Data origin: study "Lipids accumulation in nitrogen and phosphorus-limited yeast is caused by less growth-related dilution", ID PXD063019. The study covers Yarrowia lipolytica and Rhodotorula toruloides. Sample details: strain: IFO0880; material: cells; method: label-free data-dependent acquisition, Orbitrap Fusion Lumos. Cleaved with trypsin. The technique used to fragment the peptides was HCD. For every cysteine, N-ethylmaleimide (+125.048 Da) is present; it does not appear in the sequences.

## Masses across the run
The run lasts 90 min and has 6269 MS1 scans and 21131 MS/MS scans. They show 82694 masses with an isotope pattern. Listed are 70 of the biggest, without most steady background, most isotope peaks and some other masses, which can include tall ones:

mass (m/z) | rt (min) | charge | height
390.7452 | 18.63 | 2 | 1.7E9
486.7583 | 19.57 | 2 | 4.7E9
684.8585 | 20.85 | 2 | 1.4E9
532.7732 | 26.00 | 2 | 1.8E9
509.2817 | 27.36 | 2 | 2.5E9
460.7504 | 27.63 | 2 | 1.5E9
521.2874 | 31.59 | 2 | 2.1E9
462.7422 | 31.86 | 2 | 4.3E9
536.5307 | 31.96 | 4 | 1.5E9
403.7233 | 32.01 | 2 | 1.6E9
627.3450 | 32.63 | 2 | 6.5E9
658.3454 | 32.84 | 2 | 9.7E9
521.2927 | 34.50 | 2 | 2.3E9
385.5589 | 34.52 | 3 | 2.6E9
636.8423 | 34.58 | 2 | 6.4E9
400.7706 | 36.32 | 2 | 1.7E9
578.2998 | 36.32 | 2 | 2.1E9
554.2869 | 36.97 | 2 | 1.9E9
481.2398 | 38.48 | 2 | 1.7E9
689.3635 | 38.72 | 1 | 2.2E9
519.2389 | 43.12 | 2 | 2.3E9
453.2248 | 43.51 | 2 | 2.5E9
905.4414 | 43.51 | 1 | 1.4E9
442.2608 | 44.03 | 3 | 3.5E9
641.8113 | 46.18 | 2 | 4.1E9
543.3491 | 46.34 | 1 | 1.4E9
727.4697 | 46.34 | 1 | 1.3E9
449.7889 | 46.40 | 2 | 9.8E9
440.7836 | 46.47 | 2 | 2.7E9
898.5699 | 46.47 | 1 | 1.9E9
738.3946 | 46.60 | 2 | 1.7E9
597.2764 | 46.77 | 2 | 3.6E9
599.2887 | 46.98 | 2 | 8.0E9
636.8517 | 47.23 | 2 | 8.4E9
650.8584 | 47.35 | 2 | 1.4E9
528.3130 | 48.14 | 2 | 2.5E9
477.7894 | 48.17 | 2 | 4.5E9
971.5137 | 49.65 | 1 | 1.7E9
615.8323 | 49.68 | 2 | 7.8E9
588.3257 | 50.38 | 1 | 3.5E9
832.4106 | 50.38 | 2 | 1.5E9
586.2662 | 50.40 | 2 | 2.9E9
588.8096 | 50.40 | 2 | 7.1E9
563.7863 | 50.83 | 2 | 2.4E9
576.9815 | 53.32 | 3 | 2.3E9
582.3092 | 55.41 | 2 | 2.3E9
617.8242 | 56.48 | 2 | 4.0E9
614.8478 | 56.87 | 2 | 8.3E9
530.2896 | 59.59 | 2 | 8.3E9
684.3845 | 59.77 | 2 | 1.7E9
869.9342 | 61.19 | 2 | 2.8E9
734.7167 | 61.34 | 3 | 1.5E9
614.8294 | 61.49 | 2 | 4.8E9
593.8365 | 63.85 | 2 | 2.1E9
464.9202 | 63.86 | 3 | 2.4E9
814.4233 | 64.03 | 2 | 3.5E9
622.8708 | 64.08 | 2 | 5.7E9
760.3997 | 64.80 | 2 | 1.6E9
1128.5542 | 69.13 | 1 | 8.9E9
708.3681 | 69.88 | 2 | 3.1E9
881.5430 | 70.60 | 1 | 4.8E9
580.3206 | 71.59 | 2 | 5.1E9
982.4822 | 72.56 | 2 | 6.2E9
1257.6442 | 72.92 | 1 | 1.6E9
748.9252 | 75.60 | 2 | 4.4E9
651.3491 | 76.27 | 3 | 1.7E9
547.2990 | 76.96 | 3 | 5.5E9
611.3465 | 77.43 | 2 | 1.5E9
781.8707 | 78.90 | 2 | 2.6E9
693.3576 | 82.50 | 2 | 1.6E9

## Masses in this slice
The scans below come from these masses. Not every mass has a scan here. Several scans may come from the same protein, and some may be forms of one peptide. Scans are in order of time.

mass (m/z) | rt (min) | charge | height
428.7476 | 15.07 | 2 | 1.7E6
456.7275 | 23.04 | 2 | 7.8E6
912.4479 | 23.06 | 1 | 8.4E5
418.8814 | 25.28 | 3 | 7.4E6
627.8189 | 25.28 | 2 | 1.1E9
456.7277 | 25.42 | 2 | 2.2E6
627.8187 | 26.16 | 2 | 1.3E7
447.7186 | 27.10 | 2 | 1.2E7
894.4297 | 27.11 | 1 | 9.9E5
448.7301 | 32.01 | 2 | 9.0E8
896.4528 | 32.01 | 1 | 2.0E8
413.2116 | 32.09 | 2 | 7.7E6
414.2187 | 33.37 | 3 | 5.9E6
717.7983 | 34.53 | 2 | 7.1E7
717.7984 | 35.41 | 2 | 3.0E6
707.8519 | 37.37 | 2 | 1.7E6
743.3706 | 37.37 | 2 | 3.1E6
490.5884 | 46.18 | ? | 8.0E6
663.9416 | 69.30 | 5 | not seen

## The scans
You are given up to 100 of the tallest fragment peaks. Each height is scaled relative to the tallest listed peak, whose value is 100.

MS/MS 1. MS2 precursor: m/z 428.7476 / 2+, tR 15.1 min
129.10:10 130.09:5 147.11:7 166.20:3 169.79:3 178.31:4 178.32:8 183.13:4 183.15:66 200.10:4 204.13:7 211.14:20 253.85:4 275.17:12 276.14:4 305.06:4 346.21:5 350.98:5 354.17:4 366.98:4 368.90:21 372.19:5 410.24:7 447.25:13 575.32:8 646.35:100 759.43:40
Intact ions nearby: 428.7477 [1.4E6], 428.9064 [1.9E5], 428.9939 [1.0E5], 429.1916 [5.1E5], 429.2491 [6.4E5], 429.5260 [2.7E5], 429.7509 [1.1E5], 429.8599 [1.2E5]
First choice: PLAQTAAGK
Reliability: 0.99
From: DNA topoisomerase I (RHTO0S_06e06898g, A0A061B2D8)
Fragment ions: 147.11 y1, 204.13 y2, 275.17 y3, 346.21 y4, 447.25 y5, 575.32 y6, 646.35 y7, 759.43 y8, 211.14 b2, 410.24 b4, 129.10 y1-H2O, 130.09 y1-NH3, 183.15 a2, 200.10 internal AQ, 372.19 internal AQTA

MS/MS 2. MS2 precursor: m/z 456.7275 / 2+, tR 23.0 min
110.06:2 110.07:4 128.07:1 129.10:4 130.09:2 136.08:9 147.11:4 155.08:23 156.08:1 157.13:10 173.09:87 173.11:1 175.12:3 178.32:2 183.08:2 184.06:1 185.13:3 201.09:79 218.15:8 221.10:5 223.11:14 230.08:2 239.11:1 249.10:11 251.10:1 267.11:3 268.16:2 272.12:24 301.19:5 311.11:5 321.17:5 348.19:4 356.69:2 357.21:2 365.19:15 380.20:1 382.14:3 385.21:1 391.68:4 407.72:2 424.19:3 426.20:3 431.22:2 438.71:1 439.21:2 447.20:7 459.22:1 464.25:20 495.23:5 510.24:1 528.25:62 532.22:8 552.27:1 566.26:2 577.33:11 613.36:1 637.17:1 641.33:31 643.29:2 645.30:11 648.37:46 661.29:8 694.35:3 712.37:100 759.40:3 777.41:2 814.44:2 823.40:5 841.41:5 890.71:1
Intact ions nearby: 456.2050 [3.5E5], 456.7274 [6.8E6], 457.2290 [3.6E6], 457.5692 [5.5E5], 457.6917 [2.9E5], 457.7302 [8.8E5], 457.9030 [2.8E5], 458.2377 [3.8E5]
First choice: AEAIYM[Oxidation]AK
Reliability: 0.99
From: BY PROTMAP: gi|472584330|gb|EMS21924.1| protein of 14-3-3 protein family [Rhodosporidium toruloides NP11] gi|647395337|emb|CDR36665.1| RHTO0S02e05248g1_1 [Rhodosporidium toruloides] (FGENESH: predicted gene_8.327, A0A0K3CN55)
Fragment ions: 147.11 y1, 218.15 y2, 365.19 y3, 528.25 y4, 641.33 y5, 321.17 y5^2, 712.37 y6, 356.69 y6^2, 841.41 y7, 201.09 b2, 272.12 b3, 385.21 b4, 129.10 y1-H2O, 130.09 y1-NH3, 301.19 y3-CH4SO, 464.25 y4-CH4SO, 510.24 y4-H2O, 577.33 y5-CH4SO, 648.37 y6-CH4SO, 777.41 y7-CH4SO, 823.40 y7-H2O, 183.08 b2-H2O, 173.09 a2, 357.21 a4, 157.13 internal AI-CO, 185.13 internal AI, 311.11 internal YM[Oxidation], 348.19 internal AIY, 382.14 internal YM[Oxidation]A, 424.19 internal IYM[Oxidation], 495.23 internal AIYM[Oxidation], 136.08 imm Y

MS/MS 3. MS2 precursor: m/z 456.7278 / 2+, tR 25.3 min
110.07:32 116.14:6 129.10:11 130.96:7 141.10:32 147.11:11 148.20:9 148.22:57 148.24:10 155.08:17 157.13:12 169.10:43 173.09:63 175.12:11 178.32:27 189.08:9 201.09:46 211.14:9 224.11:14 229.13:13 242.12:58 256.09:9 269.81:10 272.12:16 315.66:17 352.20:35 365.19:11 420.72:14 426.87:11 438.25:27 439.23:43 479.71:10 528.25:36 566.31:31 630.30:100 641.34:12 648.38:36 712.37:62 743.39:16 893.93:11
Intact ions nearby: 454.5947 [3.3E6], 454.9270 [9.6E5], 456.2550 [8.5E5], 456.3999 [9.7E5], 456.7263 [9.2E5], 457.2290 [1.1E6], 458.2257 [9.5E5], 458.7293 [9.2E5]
Same precursor as scan 2, but 2 min later. Recurring here: scan 2's b2, b3, y1, y3, y4, y5 and y6.
First choice: AEAIYM[Oxidation]AK
Reliability: 0.99
From: BY PROTMAP: gi|472584330|gb|EMS21924.1| protein of 14-3-3 protein family [Rhodosporidium toruloides NP11] gi|647395337|emb|CDR36665.1| RHTO0S02e05248g1_1 [Rhodosporidium toruloides] (FGENESH: predicted gene_8.327, A0A0K3CN55)
Fragment ions: 147.11 y1, 365.19 y3, 528.25 y4, 641.34 y5, 712.37 y6, 201.09 b2, 272.12 b3, 129.10 y1-H2O, 648.38 y6-CH4SO, 173.09 a2

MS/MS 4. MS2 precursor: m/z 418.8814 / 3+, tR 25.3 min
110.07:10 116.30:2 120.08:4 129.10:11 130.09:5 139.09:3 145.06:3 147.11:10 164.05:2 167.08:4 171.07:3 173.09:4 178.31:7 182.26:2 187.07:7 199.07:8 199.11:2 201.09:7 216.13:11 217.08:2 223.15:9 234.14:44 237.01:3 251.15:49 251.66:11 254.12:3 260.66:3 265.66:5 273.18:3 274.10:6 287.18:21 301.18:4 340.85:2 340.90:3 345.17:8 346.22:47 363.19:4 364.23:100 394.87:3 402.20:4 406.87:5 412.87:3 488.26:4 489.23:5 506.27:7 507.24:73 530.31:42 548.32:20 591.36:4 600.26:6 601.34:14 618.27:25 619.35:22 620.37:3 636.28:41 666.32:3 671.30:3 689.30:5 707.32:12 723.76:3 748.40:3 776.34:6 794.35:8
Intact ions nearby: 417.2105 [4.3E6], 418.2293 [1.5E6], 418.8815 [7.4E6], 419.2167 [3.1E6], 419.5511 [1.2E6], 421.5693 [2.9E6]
First choice: HLIPSAESGESK
Reliability: 0.99
From: BY PROTMAP: gi|472584330|gb|EMS21924.1| protein of 14-3-3 protein family [Rhodosporidium toruloides NP11] gi|647395337|emb|CDR36665.1| RHTO0S02e05248g1_1 [Rhodosporidium toruloides] (FGENESH: predicted gene_8.327, A0A0K3CN55)
Fragment ions: 147.11 y1, 234.14 y2, 363.19 y3, 507.24 y5, 254.12 y5^2, 636.28 y6, 707.32 y7, 794.35 y8, 251.15 b2, 364.23 b3, 548.32 b5, 619.35 b6, 748.40 b7, 129.10 y1-H2O, 130.09 y1-NH3, 216.13 y2-H2O, 345.17 y3-H2O, 173.09 y3-H2O^2, 402.20 y4-H2O, 489.23 y5-H2O, 618.27 y6-H2O, 689.30 y7-H2O, 776.34 y8-H2O, 346.22 b3-H2O, 530.31 b5-H2O, 265.66 b5-H2O^2, 601.34 b6-H2O, 301.18 b6-H2O^2, 223.15 a2, 591.36 a6, 412.87 parent-H2O^3, 145.06 internal SG, 187.07 internal GE, 199.07 internal ES-H2O, 201.09 internal AE, 217.08 internal ES, 274.10 internal ESG, 110.07 imm H

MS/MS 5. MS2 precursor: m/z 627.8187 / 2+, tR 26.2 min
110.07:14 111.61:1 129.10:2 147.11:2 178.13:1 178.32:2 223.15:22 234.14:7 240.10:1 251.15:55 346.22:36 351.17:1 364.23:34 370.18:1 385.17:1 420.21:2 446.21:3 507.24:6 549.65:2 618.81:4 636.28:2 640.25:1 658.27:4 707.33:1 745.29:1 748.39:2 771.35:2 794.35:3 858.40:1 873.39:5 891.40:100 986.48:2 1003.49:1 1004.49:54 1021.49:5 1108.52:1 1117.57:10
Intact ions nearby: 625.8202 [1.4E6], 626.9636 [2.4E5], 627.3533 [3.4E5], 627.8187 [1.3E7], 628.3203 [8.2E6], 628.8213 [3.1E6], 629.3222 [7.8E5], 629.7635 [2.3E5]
Same neutral mass as scan 4, in a different charge state. Shared peaks include that scan's b3, b7, y1, y2, y5, y6, y7 and y8.
First choice: HLIPSAESGESK
Reliability: 0.99
From: BY PROTMAP: gi|472584330|gb|EMS21924.1| protein of 14-3-3 protein family [Rhodosporidium toruloides NP11] gi|647395337|emb|CDR36665.1| RHTO0S02e05248g1_1 [Rhodosporidium toruloides] (FGENESH: predicted gene_8.327, A0A0K3CN55)
Fragment ions: 147.11 y1, 234.14 y2, 420.21 y4, 507.24 y5, 636.28 y6, 707.33 y7, 794.35 y8, 891.40 y9, 446.21 y9^2, 1004.49 y10, 1117.57 y11, 251.15 b2, 364.23 b3, 748.39 b7, 1021.49 b10, 1108.52 b11, 129.10 y1-H2O, 873.39 y9-H2O, 986.48 y10-H2O, 346.22 b3-H2O, 1003.49 b10-H2O, 223.15 a2, 618.81 parent-H2O^2, 385.17 internal PSAE, 110.07 imm H

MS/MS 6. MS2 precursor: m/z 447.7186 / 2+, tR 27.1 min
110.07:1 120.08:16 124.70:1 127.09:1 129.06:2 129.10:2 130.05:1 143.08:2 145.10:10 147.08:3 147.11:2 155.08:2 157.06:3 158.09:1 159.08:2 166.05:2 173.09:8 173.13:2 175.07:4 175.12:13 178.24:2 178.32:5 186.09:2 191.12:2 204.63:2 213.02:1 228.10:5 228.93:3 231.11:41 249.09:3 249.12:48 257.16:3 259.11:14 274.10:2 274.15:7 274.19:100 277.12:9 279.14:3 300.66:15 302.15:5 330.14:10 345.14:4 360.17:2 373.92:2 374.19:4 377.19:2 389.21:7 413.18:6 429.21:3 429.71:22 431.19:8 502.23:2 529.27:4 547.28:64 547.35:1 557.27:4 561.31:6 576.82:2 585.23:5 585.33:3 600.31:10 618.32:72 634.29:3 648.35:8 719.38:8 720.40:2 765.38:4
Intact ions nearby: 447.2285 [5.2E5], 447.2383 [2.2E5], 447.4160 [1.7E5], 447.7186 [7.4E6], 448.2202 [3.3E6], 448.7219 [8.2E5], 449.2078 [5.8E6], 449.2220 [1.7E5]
First choice: EFATGDVR
Reliability: 0.99
From: BY PROTMAP: gi|472584330|gb|EMS21924.1| protein of 14-3-3 protein family [Rhodosporidium toruloides NP11] gi|647395337|emb|CDR36665.1| RHTO0S02e05248g1_1 [Rhodosporidium toruloides] (FGENESH: predicted gene_8.327, A0A0K3CN55)
Fragment ions: 175.12 y1, 274.19 y2, 389.21 y3, 547.28 y5, 274.15 y5^2, 618.32 y6, 765.38 y7, 277.12 b2, 158.09 y1-NH3, 257.16 y2-NH3, 529.27 y5-H2O, 600.31 y6-H2O, 300.66 y6-H2O^2, 374.19 y7-H2O^2, 259.11 b2-H2O, 330.14 b3-H2O, 431.19 b4-H2O, 249.12 a2, 145.10 internal AT-CO, 155.08 internal AT-H2O, 159.08 internal TG, 173.09 internal AT, 274.10 internal TGD, 345.14 internal ATGD, 120.08 imm F

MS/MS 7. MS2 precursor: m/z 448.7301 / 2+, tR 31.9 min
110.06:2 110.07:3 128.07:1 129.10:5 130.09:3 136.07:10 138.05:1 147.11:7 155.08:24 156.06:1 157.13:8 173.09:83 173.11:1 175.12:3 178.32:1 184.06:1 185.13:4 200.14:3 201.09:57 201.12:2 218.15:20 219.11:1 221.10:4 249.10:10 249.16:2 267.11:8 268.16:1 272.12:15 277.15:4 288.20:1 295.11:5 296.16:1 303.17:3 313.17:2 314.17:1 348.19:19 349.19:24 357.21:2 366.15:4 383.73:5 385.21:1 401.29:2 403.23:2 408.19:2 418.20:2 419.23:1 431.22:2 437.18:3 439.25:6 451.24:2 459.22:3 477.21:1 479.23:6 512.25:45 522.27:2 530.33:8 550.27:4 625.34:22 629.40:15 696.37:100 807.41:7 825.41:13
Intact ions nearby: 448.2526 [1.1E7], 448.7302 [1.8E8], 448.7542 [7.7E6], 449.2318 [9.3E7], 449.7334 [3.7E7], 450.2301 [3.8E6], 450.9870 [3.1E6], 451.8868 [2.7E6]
Relative to scan 2, the neutral mass is about 15.99 Da lighter. The peaks in common include scan 2's b2, b3, b4, y1 and y2. Moved by the same mass, divided by the ion's charge: scan 2's y3 to 349.19, y4 to 512.25, y5 to 625.34, y5^2 to 313.17, y6 to 696.37.
First choice: AEAIYMAK
Reliability: 0.99
From: BY PROTMAP: gi|472584330|gb|EMS21924.1| protein of 14-3-3 protein family [Rhodosporidium toruloides NP11] gi|647395337|emb|CDR36665.1| RHTO0S02e05248g1_1 [Rhodosporidium toruloides] (FGENESH: predicted gene_8.327, A0A0K3CN55)
Fragment ions: 147.11 y1, 218.15 y2, 349.19 y3, 512.25 y4, 625.34 y5, 313.17 y5^2, 696.37 y6, 825.41 y7, 201.09 b2, 272.12 b3, 385.21 b4, 129.10 y1-H2O, 130.09 y1-NH3, 200.14 y2-H2O, 201.12 y2-NH3, 807.41 y7-H2O, 173.09 a2, 357.21 a4, 157.13 internal AI-CO, 185.13 internal AI, 249.16 internal IY-CO, 277.15 internal IY, 295.11 internal YM, 296.16 internal EAI-H2O, 314.17 internal EAI, 348.19 internal AIY, 366.15 internal YMA, 408.19 internal IYM, 479.23 internal AIYM, 136.07 imm Y

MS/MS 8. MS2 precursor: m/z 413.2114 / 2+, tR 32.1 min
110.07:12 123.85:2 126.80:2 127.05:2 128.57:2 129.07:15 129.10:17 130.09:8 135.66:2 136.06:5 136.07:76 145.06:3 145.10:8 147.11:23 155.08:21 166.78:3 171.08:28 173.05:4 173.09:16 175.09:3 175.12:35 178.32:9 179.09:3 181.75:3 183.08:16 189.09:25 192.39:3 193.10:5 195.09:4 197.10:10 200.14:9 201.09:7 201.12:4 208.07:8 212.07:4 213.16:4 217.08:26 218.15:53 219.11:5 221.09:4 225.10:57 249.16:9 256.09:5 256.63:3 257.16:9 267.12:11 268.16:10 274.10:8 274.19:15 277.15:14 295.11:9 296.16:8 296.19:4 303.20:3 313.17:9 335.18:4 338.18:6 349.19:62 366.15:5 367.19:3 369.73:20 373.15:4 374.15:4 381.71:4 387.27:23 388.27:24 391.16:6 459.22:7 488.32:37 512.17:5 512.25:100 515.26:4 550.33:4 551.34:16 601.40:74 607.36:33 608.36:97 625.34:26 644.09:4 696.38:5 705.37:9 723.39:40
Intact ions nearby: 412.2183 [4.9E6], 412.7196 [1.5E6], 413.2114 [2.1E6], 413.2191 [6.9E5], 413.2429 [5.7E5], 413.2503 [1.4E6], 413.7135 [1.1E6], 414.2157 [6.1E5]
Compared with scan 7, the neutral mass is about 71.04 Da lighter. The peaks in common include scan 7's y1, y2, y3, y4, y5, y5^2 and y6. Moved by the same mass: that scan's b3 to 201.09 (b2 here).
First choice: EAIYMAK
Reliability: 0.99
From: BY PROTMAP: gi|472584330|gb|EMS21924.1| protein of 14-3-3 protein family [Rhodosporidium toruloides NP11] gi|647395337|emb|CDR36665.1| RHTO0S02e05248g1_1 [Rhodosporidium toruloides] (FGENESH: predicted gene_8.327, A0A0K3CN55)
Fragment ions: 147.11 y1, 218.15 y2, 349.19 y3, 512.25 y4, 256.63 y4^2, 625.34 y5, 313.17 y5^2, 696.38 y6, 201.09 b2, 129.10 y1-H2O, 130.09 y1-NH3, 200.14 y2-H2O, 201.12 y2-NH3, 183.08 b2-H2O, 296.16 b3-H2O, 459.22 b4-H2O, 173.09 a2, 366.15 internal YMA, 136.07 imm Y

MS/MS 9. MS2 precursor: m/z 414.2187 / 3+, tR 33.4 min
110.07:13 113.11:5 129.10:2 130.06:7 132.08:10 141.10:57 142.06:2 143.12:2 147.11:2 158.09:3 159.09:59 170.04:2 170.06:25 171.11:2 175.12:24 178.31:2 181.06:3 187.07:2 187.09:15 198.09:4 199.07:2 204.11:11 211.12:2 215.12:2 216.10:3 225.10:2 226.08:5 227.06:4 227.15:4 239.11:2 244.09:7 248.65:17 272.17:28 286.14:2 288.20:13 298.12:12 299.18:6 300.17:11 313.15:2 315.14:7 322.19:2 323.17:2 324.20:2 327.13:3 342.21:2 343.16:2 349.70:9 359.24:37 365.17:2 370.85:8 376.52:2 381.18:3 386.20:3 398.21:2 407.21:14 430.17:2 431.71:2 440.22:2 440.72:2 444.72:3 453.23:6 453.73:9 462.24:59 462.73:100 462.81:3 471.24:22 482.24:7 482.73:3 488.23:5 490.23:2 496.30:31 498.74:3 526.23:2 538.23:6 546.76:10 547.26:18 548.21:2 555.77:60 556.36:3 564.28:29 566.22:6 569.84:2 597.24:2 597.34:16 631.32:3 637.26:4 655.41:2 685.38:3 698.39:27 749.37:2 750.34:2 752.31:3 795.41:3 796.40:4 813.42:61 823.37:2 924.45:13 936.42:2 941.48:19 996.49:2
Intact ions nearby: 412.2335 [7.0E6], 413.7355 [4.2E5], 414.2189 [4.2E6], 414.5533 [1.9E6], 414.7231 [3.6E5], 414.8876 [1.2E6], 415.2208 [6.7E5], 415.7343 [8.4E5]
First choice: IWQDTTHAIR
Reliability: 0.99
From: Putative ferric reductase transmembrane component (FGENESH: predicted gene_6.304, A0A0K3CJY6)
Fragment ions: 175.12 y1, 288.20 y2, 359.24 y3, 496.30 y4, 248.65 y4^2, 597.34 y5, 299.18 y5^2, 698.39 y6, 349.70 y6^2, 813.42 y7, 407.21 y7^2, 941.48 y8, 471.24 y8^2, 564.28 y9^2, 376.52 y9^3, 300.17 b2, 158.09 y1-NH3, 342.21 y3-NH3, 795.41 y7-H2O, 796.40 y7-NH3, 398.21 y7-H2O^2, 924.45 y8-NH3, 462.24 y8-H2O^2, 462.73 y8-NH3^2, 555.77 y9-NH3^2, 526.23 b4-NH3, 936.42 b8-NH3, 272.17 a2, 211.12 internal TH-CO, 216.10 internal QD-CO, 239.11 internal TH, 244.09 internal QD, 322.19 internal HAI, 430.17 internal WQD, 110.07 imm H, 159.09 imm W

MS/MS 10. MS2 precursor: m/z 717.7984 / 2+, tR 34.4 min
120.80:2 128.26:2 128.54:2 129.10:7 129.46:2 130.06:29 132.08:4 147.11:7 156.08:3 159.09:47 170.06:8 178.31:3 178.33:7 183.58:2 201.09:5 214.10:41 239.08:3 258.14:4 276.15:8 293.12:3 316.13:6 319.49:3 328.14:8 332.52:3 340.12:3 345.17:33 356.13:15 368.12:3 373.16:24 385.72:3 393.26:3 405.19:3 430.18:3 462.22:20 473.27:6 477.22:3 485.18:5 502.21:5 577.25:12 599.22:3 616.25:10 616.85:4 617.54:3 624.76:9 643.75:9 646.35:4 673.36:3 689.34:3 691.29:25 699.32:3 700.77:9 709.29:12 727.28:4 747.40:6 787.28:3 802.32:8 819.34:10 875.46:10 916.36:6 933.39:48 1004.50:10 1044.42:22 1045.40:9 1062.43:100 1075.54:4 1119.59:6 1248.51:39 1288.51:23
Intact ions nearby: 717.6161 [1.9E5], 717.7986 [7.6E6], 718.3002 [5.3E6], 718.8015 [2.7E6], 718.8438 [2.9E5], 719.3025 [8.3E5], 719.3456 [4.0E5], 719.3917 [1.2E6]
First choice: WWENQNDGEEK
Reliability: 0.99
From: DNA topoisomerase I (RHTO0S_06e06898g, A0A061B2D8)
Fragment ions: 147.11 y1, 276.15 y2, 405.19 y3, 462.22 y4, 577.25 y5, 691.29 y6, 819.34 y7, 933.39 y8, 1062.43 y9, 1248.51 y10, 624.76 y10^2, 373.16 b2, 502.21 b3, 616.25 b4, 129.10 y1-H2O, 258.14 y2-H2O, 802.32 y7-NH3, 916.36 y8-NH3, 1044.42 y9-H2O, 1045.40 y9-NH3, 599.22 b4-NH3, 727.28 b5-NH3, 345.17 a2, 709.29 parent-NH3^2, 316.13 internal WE, 159.09 imm W

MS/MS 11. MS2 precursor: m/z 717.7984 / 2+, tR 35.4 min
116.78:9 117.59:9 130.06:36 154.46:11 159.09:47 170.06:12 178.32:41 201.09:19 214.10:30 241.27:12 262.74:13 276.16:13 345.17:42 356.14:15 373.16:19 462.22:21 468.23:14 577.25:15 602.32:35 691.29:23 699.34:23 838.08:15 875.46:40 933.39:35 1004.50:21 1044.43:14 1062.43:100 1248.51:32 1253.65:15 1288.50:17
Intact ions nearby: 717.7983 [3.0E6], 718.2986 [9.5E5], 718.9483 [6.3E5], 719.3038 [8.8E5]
Same precursor as scan 10. Shared peaks include scan 10's b2, y2, y4, y5, y6, y8, y9 and y10.
First choice: WWENQNDGEEK
Reliability: 0.99
From: DNA topoisomerase I (RHTO0S_06e06898g, A0A061B2D8)
Fragment ions: 276.16 y2, 462.22 y4, 577.25 y5, 691.29 y6, 933.39 y8, 1062.43 y9, 1248.51 y10, 373.16 b2, 1044.43 y9-H2O, 345.17 a2, 159.09 imm W

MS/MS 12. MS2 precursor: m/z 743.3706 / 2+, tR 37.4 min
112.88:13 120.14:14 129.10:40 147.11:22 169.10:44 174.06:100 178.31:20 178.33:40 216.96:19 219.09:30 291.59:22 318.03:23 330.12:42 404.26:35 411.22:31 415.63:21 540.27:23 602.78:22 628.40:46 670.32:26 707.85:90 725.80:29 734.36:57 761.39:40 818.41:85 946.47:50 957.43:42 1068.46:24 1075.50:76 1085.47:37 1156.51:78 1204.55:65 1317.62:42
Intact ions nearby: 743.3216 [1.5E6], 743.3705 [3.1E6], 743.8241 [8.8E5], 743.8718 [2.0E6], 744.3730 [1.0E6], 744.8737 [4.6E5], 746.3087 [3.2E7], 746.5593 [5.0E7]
First choice: APLEEQGPMETRK
Reliability: 0.99
From: FGENESH: predicted gene_10.163 protein (FGENESH: predicted gene_10.163, A0A0K3CLZ5)
Fragment ions: 147.11 y1, 404.26 y3, 761.39 y6, 818.41 y7, 946.47 y8, 1075.50 y9, 1204.55 y10, 602.78 y10^2, 1317.62 y11, 707.85 y12^2, 169.10 b2, 411.22 b4, 540.27 b5, 670.32 b12^2, 129.10 y1-H2O, 734.36 parent-H2O^2

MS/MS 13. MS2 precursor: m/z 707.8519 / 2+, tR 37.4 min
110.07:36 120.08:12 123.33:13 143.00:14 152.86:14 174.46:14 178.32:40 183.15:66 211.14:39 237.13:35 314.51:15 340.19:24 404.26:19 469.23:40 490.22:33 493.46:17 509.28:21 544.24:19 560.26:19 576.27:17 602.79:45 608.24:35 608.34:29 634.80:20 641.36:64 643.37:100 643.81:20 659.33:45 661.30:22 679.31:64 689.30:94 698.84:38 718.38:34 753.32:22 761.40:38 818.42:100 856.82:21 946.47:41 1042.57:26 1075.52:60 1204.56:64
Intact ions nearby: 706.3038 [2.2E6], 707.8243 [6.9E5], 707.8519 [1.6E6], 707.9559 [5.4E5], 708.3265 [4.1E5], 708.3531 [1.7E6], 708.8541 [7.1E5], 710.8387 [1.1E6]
Relative to scan 12, this peptide measures about 71.04 Da lighter. The two peak together, so the shorter may have broken off the longer in the ion source. The peaks in common include scan 12's y3, y6, y7, y8, y9, y10 and y10^2. Shifted by that mass, divided by the ion's charge: that scan's b4 to 340.19 (b3 here), b5 to 469.23 (b4 here), b12^2 to 634.80 (b11^2 here).
First choice: PLEEQGPMETRK
Reliability: 0.99
From: FGENESH: predicted gene_10.163 protein (FGENESH: predicted gene_10.163, A0A0K3CLZ5)
Fragment ions: 404.26 y3, 761.40 y6, 818.42 y7, 946.47 y8, 1075.52 y9, 1204.56 y10, 602.79 y10^2, 659.33 y11^2, 211.14 b2, 340.19 b3, 469.23 b4, 634.80 b11^2, 183.15 a2, 698.84 parent-H2O^2

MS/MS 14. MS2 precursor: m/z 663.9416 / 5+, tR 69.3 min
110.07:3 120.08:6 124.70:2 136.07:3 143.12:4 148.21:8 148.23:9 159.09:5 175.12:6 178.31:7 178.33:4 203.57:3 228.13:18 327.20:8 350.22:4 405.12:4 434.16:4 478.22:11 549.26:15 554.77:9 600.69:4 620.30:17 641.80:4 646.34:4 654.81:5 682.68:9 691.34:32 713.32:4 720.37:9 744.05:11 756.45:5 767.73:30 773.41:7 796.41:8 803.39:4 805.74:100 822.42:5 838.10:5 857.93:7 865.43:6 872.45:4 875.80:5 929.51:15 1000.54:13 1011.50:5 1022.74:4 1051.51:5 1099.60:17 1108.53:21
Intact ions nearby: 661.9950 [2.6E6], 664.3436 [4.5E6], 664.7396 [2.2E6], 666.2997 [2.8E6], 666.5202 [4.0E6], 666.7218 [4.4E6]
First choice: SSVRPFEAHPFSISTAPPHLAANPLAAASTDR
Reliability: 0.90
From: Putative ferric reductase transmembrane component (FGENESH: predicted gene_6.304, A0A0K3CJY6)
Fragment ions: 175.12 y1, 478.22 y4, 549.26 y5, 620.30 y6, 691.34 y7, 1011.50 b9, 822.42 b15^2, 857.93 b16^2, 682.68 b19^3, 720.37 b20^3, 744.05 b21^3, 767.73 b22^3, 805.74 b23^3, 838.10 b24^3, 327.20 internal LAAA, 110.07 imm H, 120.08 imm F

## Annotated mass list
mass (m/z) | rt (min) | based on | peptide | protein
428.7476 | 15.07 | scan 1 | PLAQTAAGK | DNA topoisomerase I (A0A061B2D8)
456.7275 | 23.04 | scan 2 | AEAIYM[Oxidation]AK | BY PROTMAP: gi|472584330|gb|EMS21924.1| protein of 14-3-3 protein family [Rhodosporidium toruloides NP11] gi|647395337|emb|CDR36665.1| RHTO0S02e05248g1_1 [Rhodosporidium toruloides] (A0A0K3CN55)
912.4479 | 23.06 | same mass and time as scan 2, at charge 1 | AEAIYM[Oxidation]AK | BY PROTMAP: gi|472584330|gb|EMS21924.1| protein of 14-3-3 protein family [Rhodosporidium toruloides NP11] gi|647395337|emb|CDR36665.1| RHTO0S02e05248g1_1 [Rhodosporidium toruloides] (A0A0K3CN55)
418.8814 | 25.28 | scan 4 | HLIPSAESGESK | BY PROTMAP: gi|472584330|gb|EMS21924.1| protein of 14-3-3 protein family [Rhodosporidium toruloides NP11] gi|647395337|emb|CDR36665.1| RHTO0S02e05248g1_1 [Rhodosporidium toruloides] (A0A0K3CN55)
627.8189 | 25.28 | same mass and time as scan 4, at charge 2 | HLIPSAESGESK | BY PROTMAP: gi|472584330|gb|EMS21924.1| protein of 14-3-3 protein family [Rhodosporidium toruloides NP11] gi|647395337|emb|CDR36665.1| RHTO0S02e05248g1_1 [Rhodosporidium toruloides] (A0A0K3CN55)
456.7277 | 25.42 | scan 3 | AEAIYM[Oxidation]AK | BY PROTMAP: gi|472584330|gb|EMS21924.1| protein of 14-3-3 protein family [Rhodosporidium toruloides NP11] gi|647395337|emb|CDR36665.1| RHTO0S02e05248g1_1 [Rhodosporidium toruloides] (A0A0K3CN55)
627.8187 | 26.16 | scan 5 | HLIPSAESGESK | BY PROTMAP: gi|472584330|gb|EMS21924.1| protein of 14-3-3 protein family [Rhodosporidium toruloides NP11] gi|647395337|emb|CDR36665.1| RHTO0S02e05248g1_1 [Rhodosporidium toruloides] (A0A0K3CN55)
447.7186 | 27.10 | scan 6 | EFATGDVR | BY PROTMAP: gi|472584330|gb|EMS21924.1| protein of 14-3-3 protein family [Rhodosporidium toruloides NP11] gi|647395337|emb|CDR36665.1| RHTO0S02e05248g1_1 [Rhodosporidium toruloides] (A0A0K3CN55)
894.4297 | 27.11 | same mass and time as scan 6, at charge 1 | EFATGDVR | BY PROTMAP: gi|472584330|gb|EMS21924.1| protein of 14-3-3 protein family [Rhodosporidium toruloides NP11] gi|647395337|emb|CDR36665.1| RHTO0S02e05248g1_1 [Rhodosporidium toruloides] (A0A0K3CN55)
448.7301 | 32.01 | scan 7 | AEAIYMAK | BY PROTMAP: gi|472584330|gb|EMS21924.1| protein of 14-3-3 protein family [Rhodosporidium toruloides NP11] gi|647395337|emb|CDR36665.1| RHTO0S02e05248g1_1 [Rhodosporidium toruloides] (A0A0K3CN55)
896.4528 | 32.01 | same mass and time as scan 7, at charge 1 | AEAIYMAK | BY PROTMAP: gi|472584330|gb|EMS21924.1| protein of 14-3-3 protein family [Rhodosporidium toruloides NP11] gi|647395337|emb|CDR36665.1| RHTO0S02e05248g1_1 [Rhodosporidium toruloides] (A0A0K3CN55)
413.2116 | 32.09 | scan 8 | EAIYMAK | BY PROTMAP: gi|472584330|gb|EMS21924.1| protein of 14-3-3 protein family [Rhodosporidium toruloides NP11] gi|647395337|emb|CDR36665.1| RHTO0S02e05248g1_1 [Rhodosporidium toruloides] (A0A0K3CN55)
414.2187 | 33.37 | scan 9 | IWQDTTHAIR | Putative ferric reductase transmembrane component (A0A0K3CJY6)
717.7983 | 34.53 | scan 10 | WWENQNDGEEK | DNA topoisomerase I (A0A061B2D8)
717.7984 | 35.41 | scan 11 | WWENQNDGEEK | DNA topoisomerase I (A0A061B2D8)
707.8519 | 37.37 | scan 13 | PLEEQGPMETRK | FGENESH: predicted gene_10.163 protein (A0A0K3CLZ5)
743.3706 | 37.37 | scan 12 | APLEEQGPMETRK | FGENESH: predicted gene_10.163 protein (A0A0K3CLZ5)
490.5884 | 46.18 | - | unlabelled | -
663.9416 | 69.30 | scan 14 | SSVRPFEAHPFSISTAPPHLAANPLAAASTDR | Putative ferric reductase transmembrane component (A0A0K3CJY6)

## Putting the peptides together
- Scans 1, 10 and 11: 2 peptides of DNA topoisomerase I (RHTO0S_06e06898g, A0A061B2D8). These scans cover residues 128-136 and 279-289 of its 907 residues.
- Scans 2, 3, 4, 5, 6, 7 and 8: 4 peptides of BY PROTMAP: gi|472584330|gb|EMS21924.1| protein of 14-3-3 protein family [Rhodosporidium toruloides NP11] gi|647395337|emb|CDR36665.1| RHTO0S02e05248g1_1 [Rhodosporidium toruloides] (FGENESH: predicted gene_8.327, A0A0K3CN55). These scans cover residues 8-15, 110-121 and 137-144 of its 233 residues.
- Scans 9 and 14: 2 peptides of Putative ferric reductase transmembrane component (FGENESH: predicted gene_6.304, A0A0K3CJY6). These scans cover residues 388-429 of its 723 residues.
- Scans 12 and 13: 2 peptides of FGENESH: predicted gene_10.163 protein (FGENESH: predicted gene_10.163, A0A0K3CLZ5). These scans cover residues 508-520 of its 606 residues.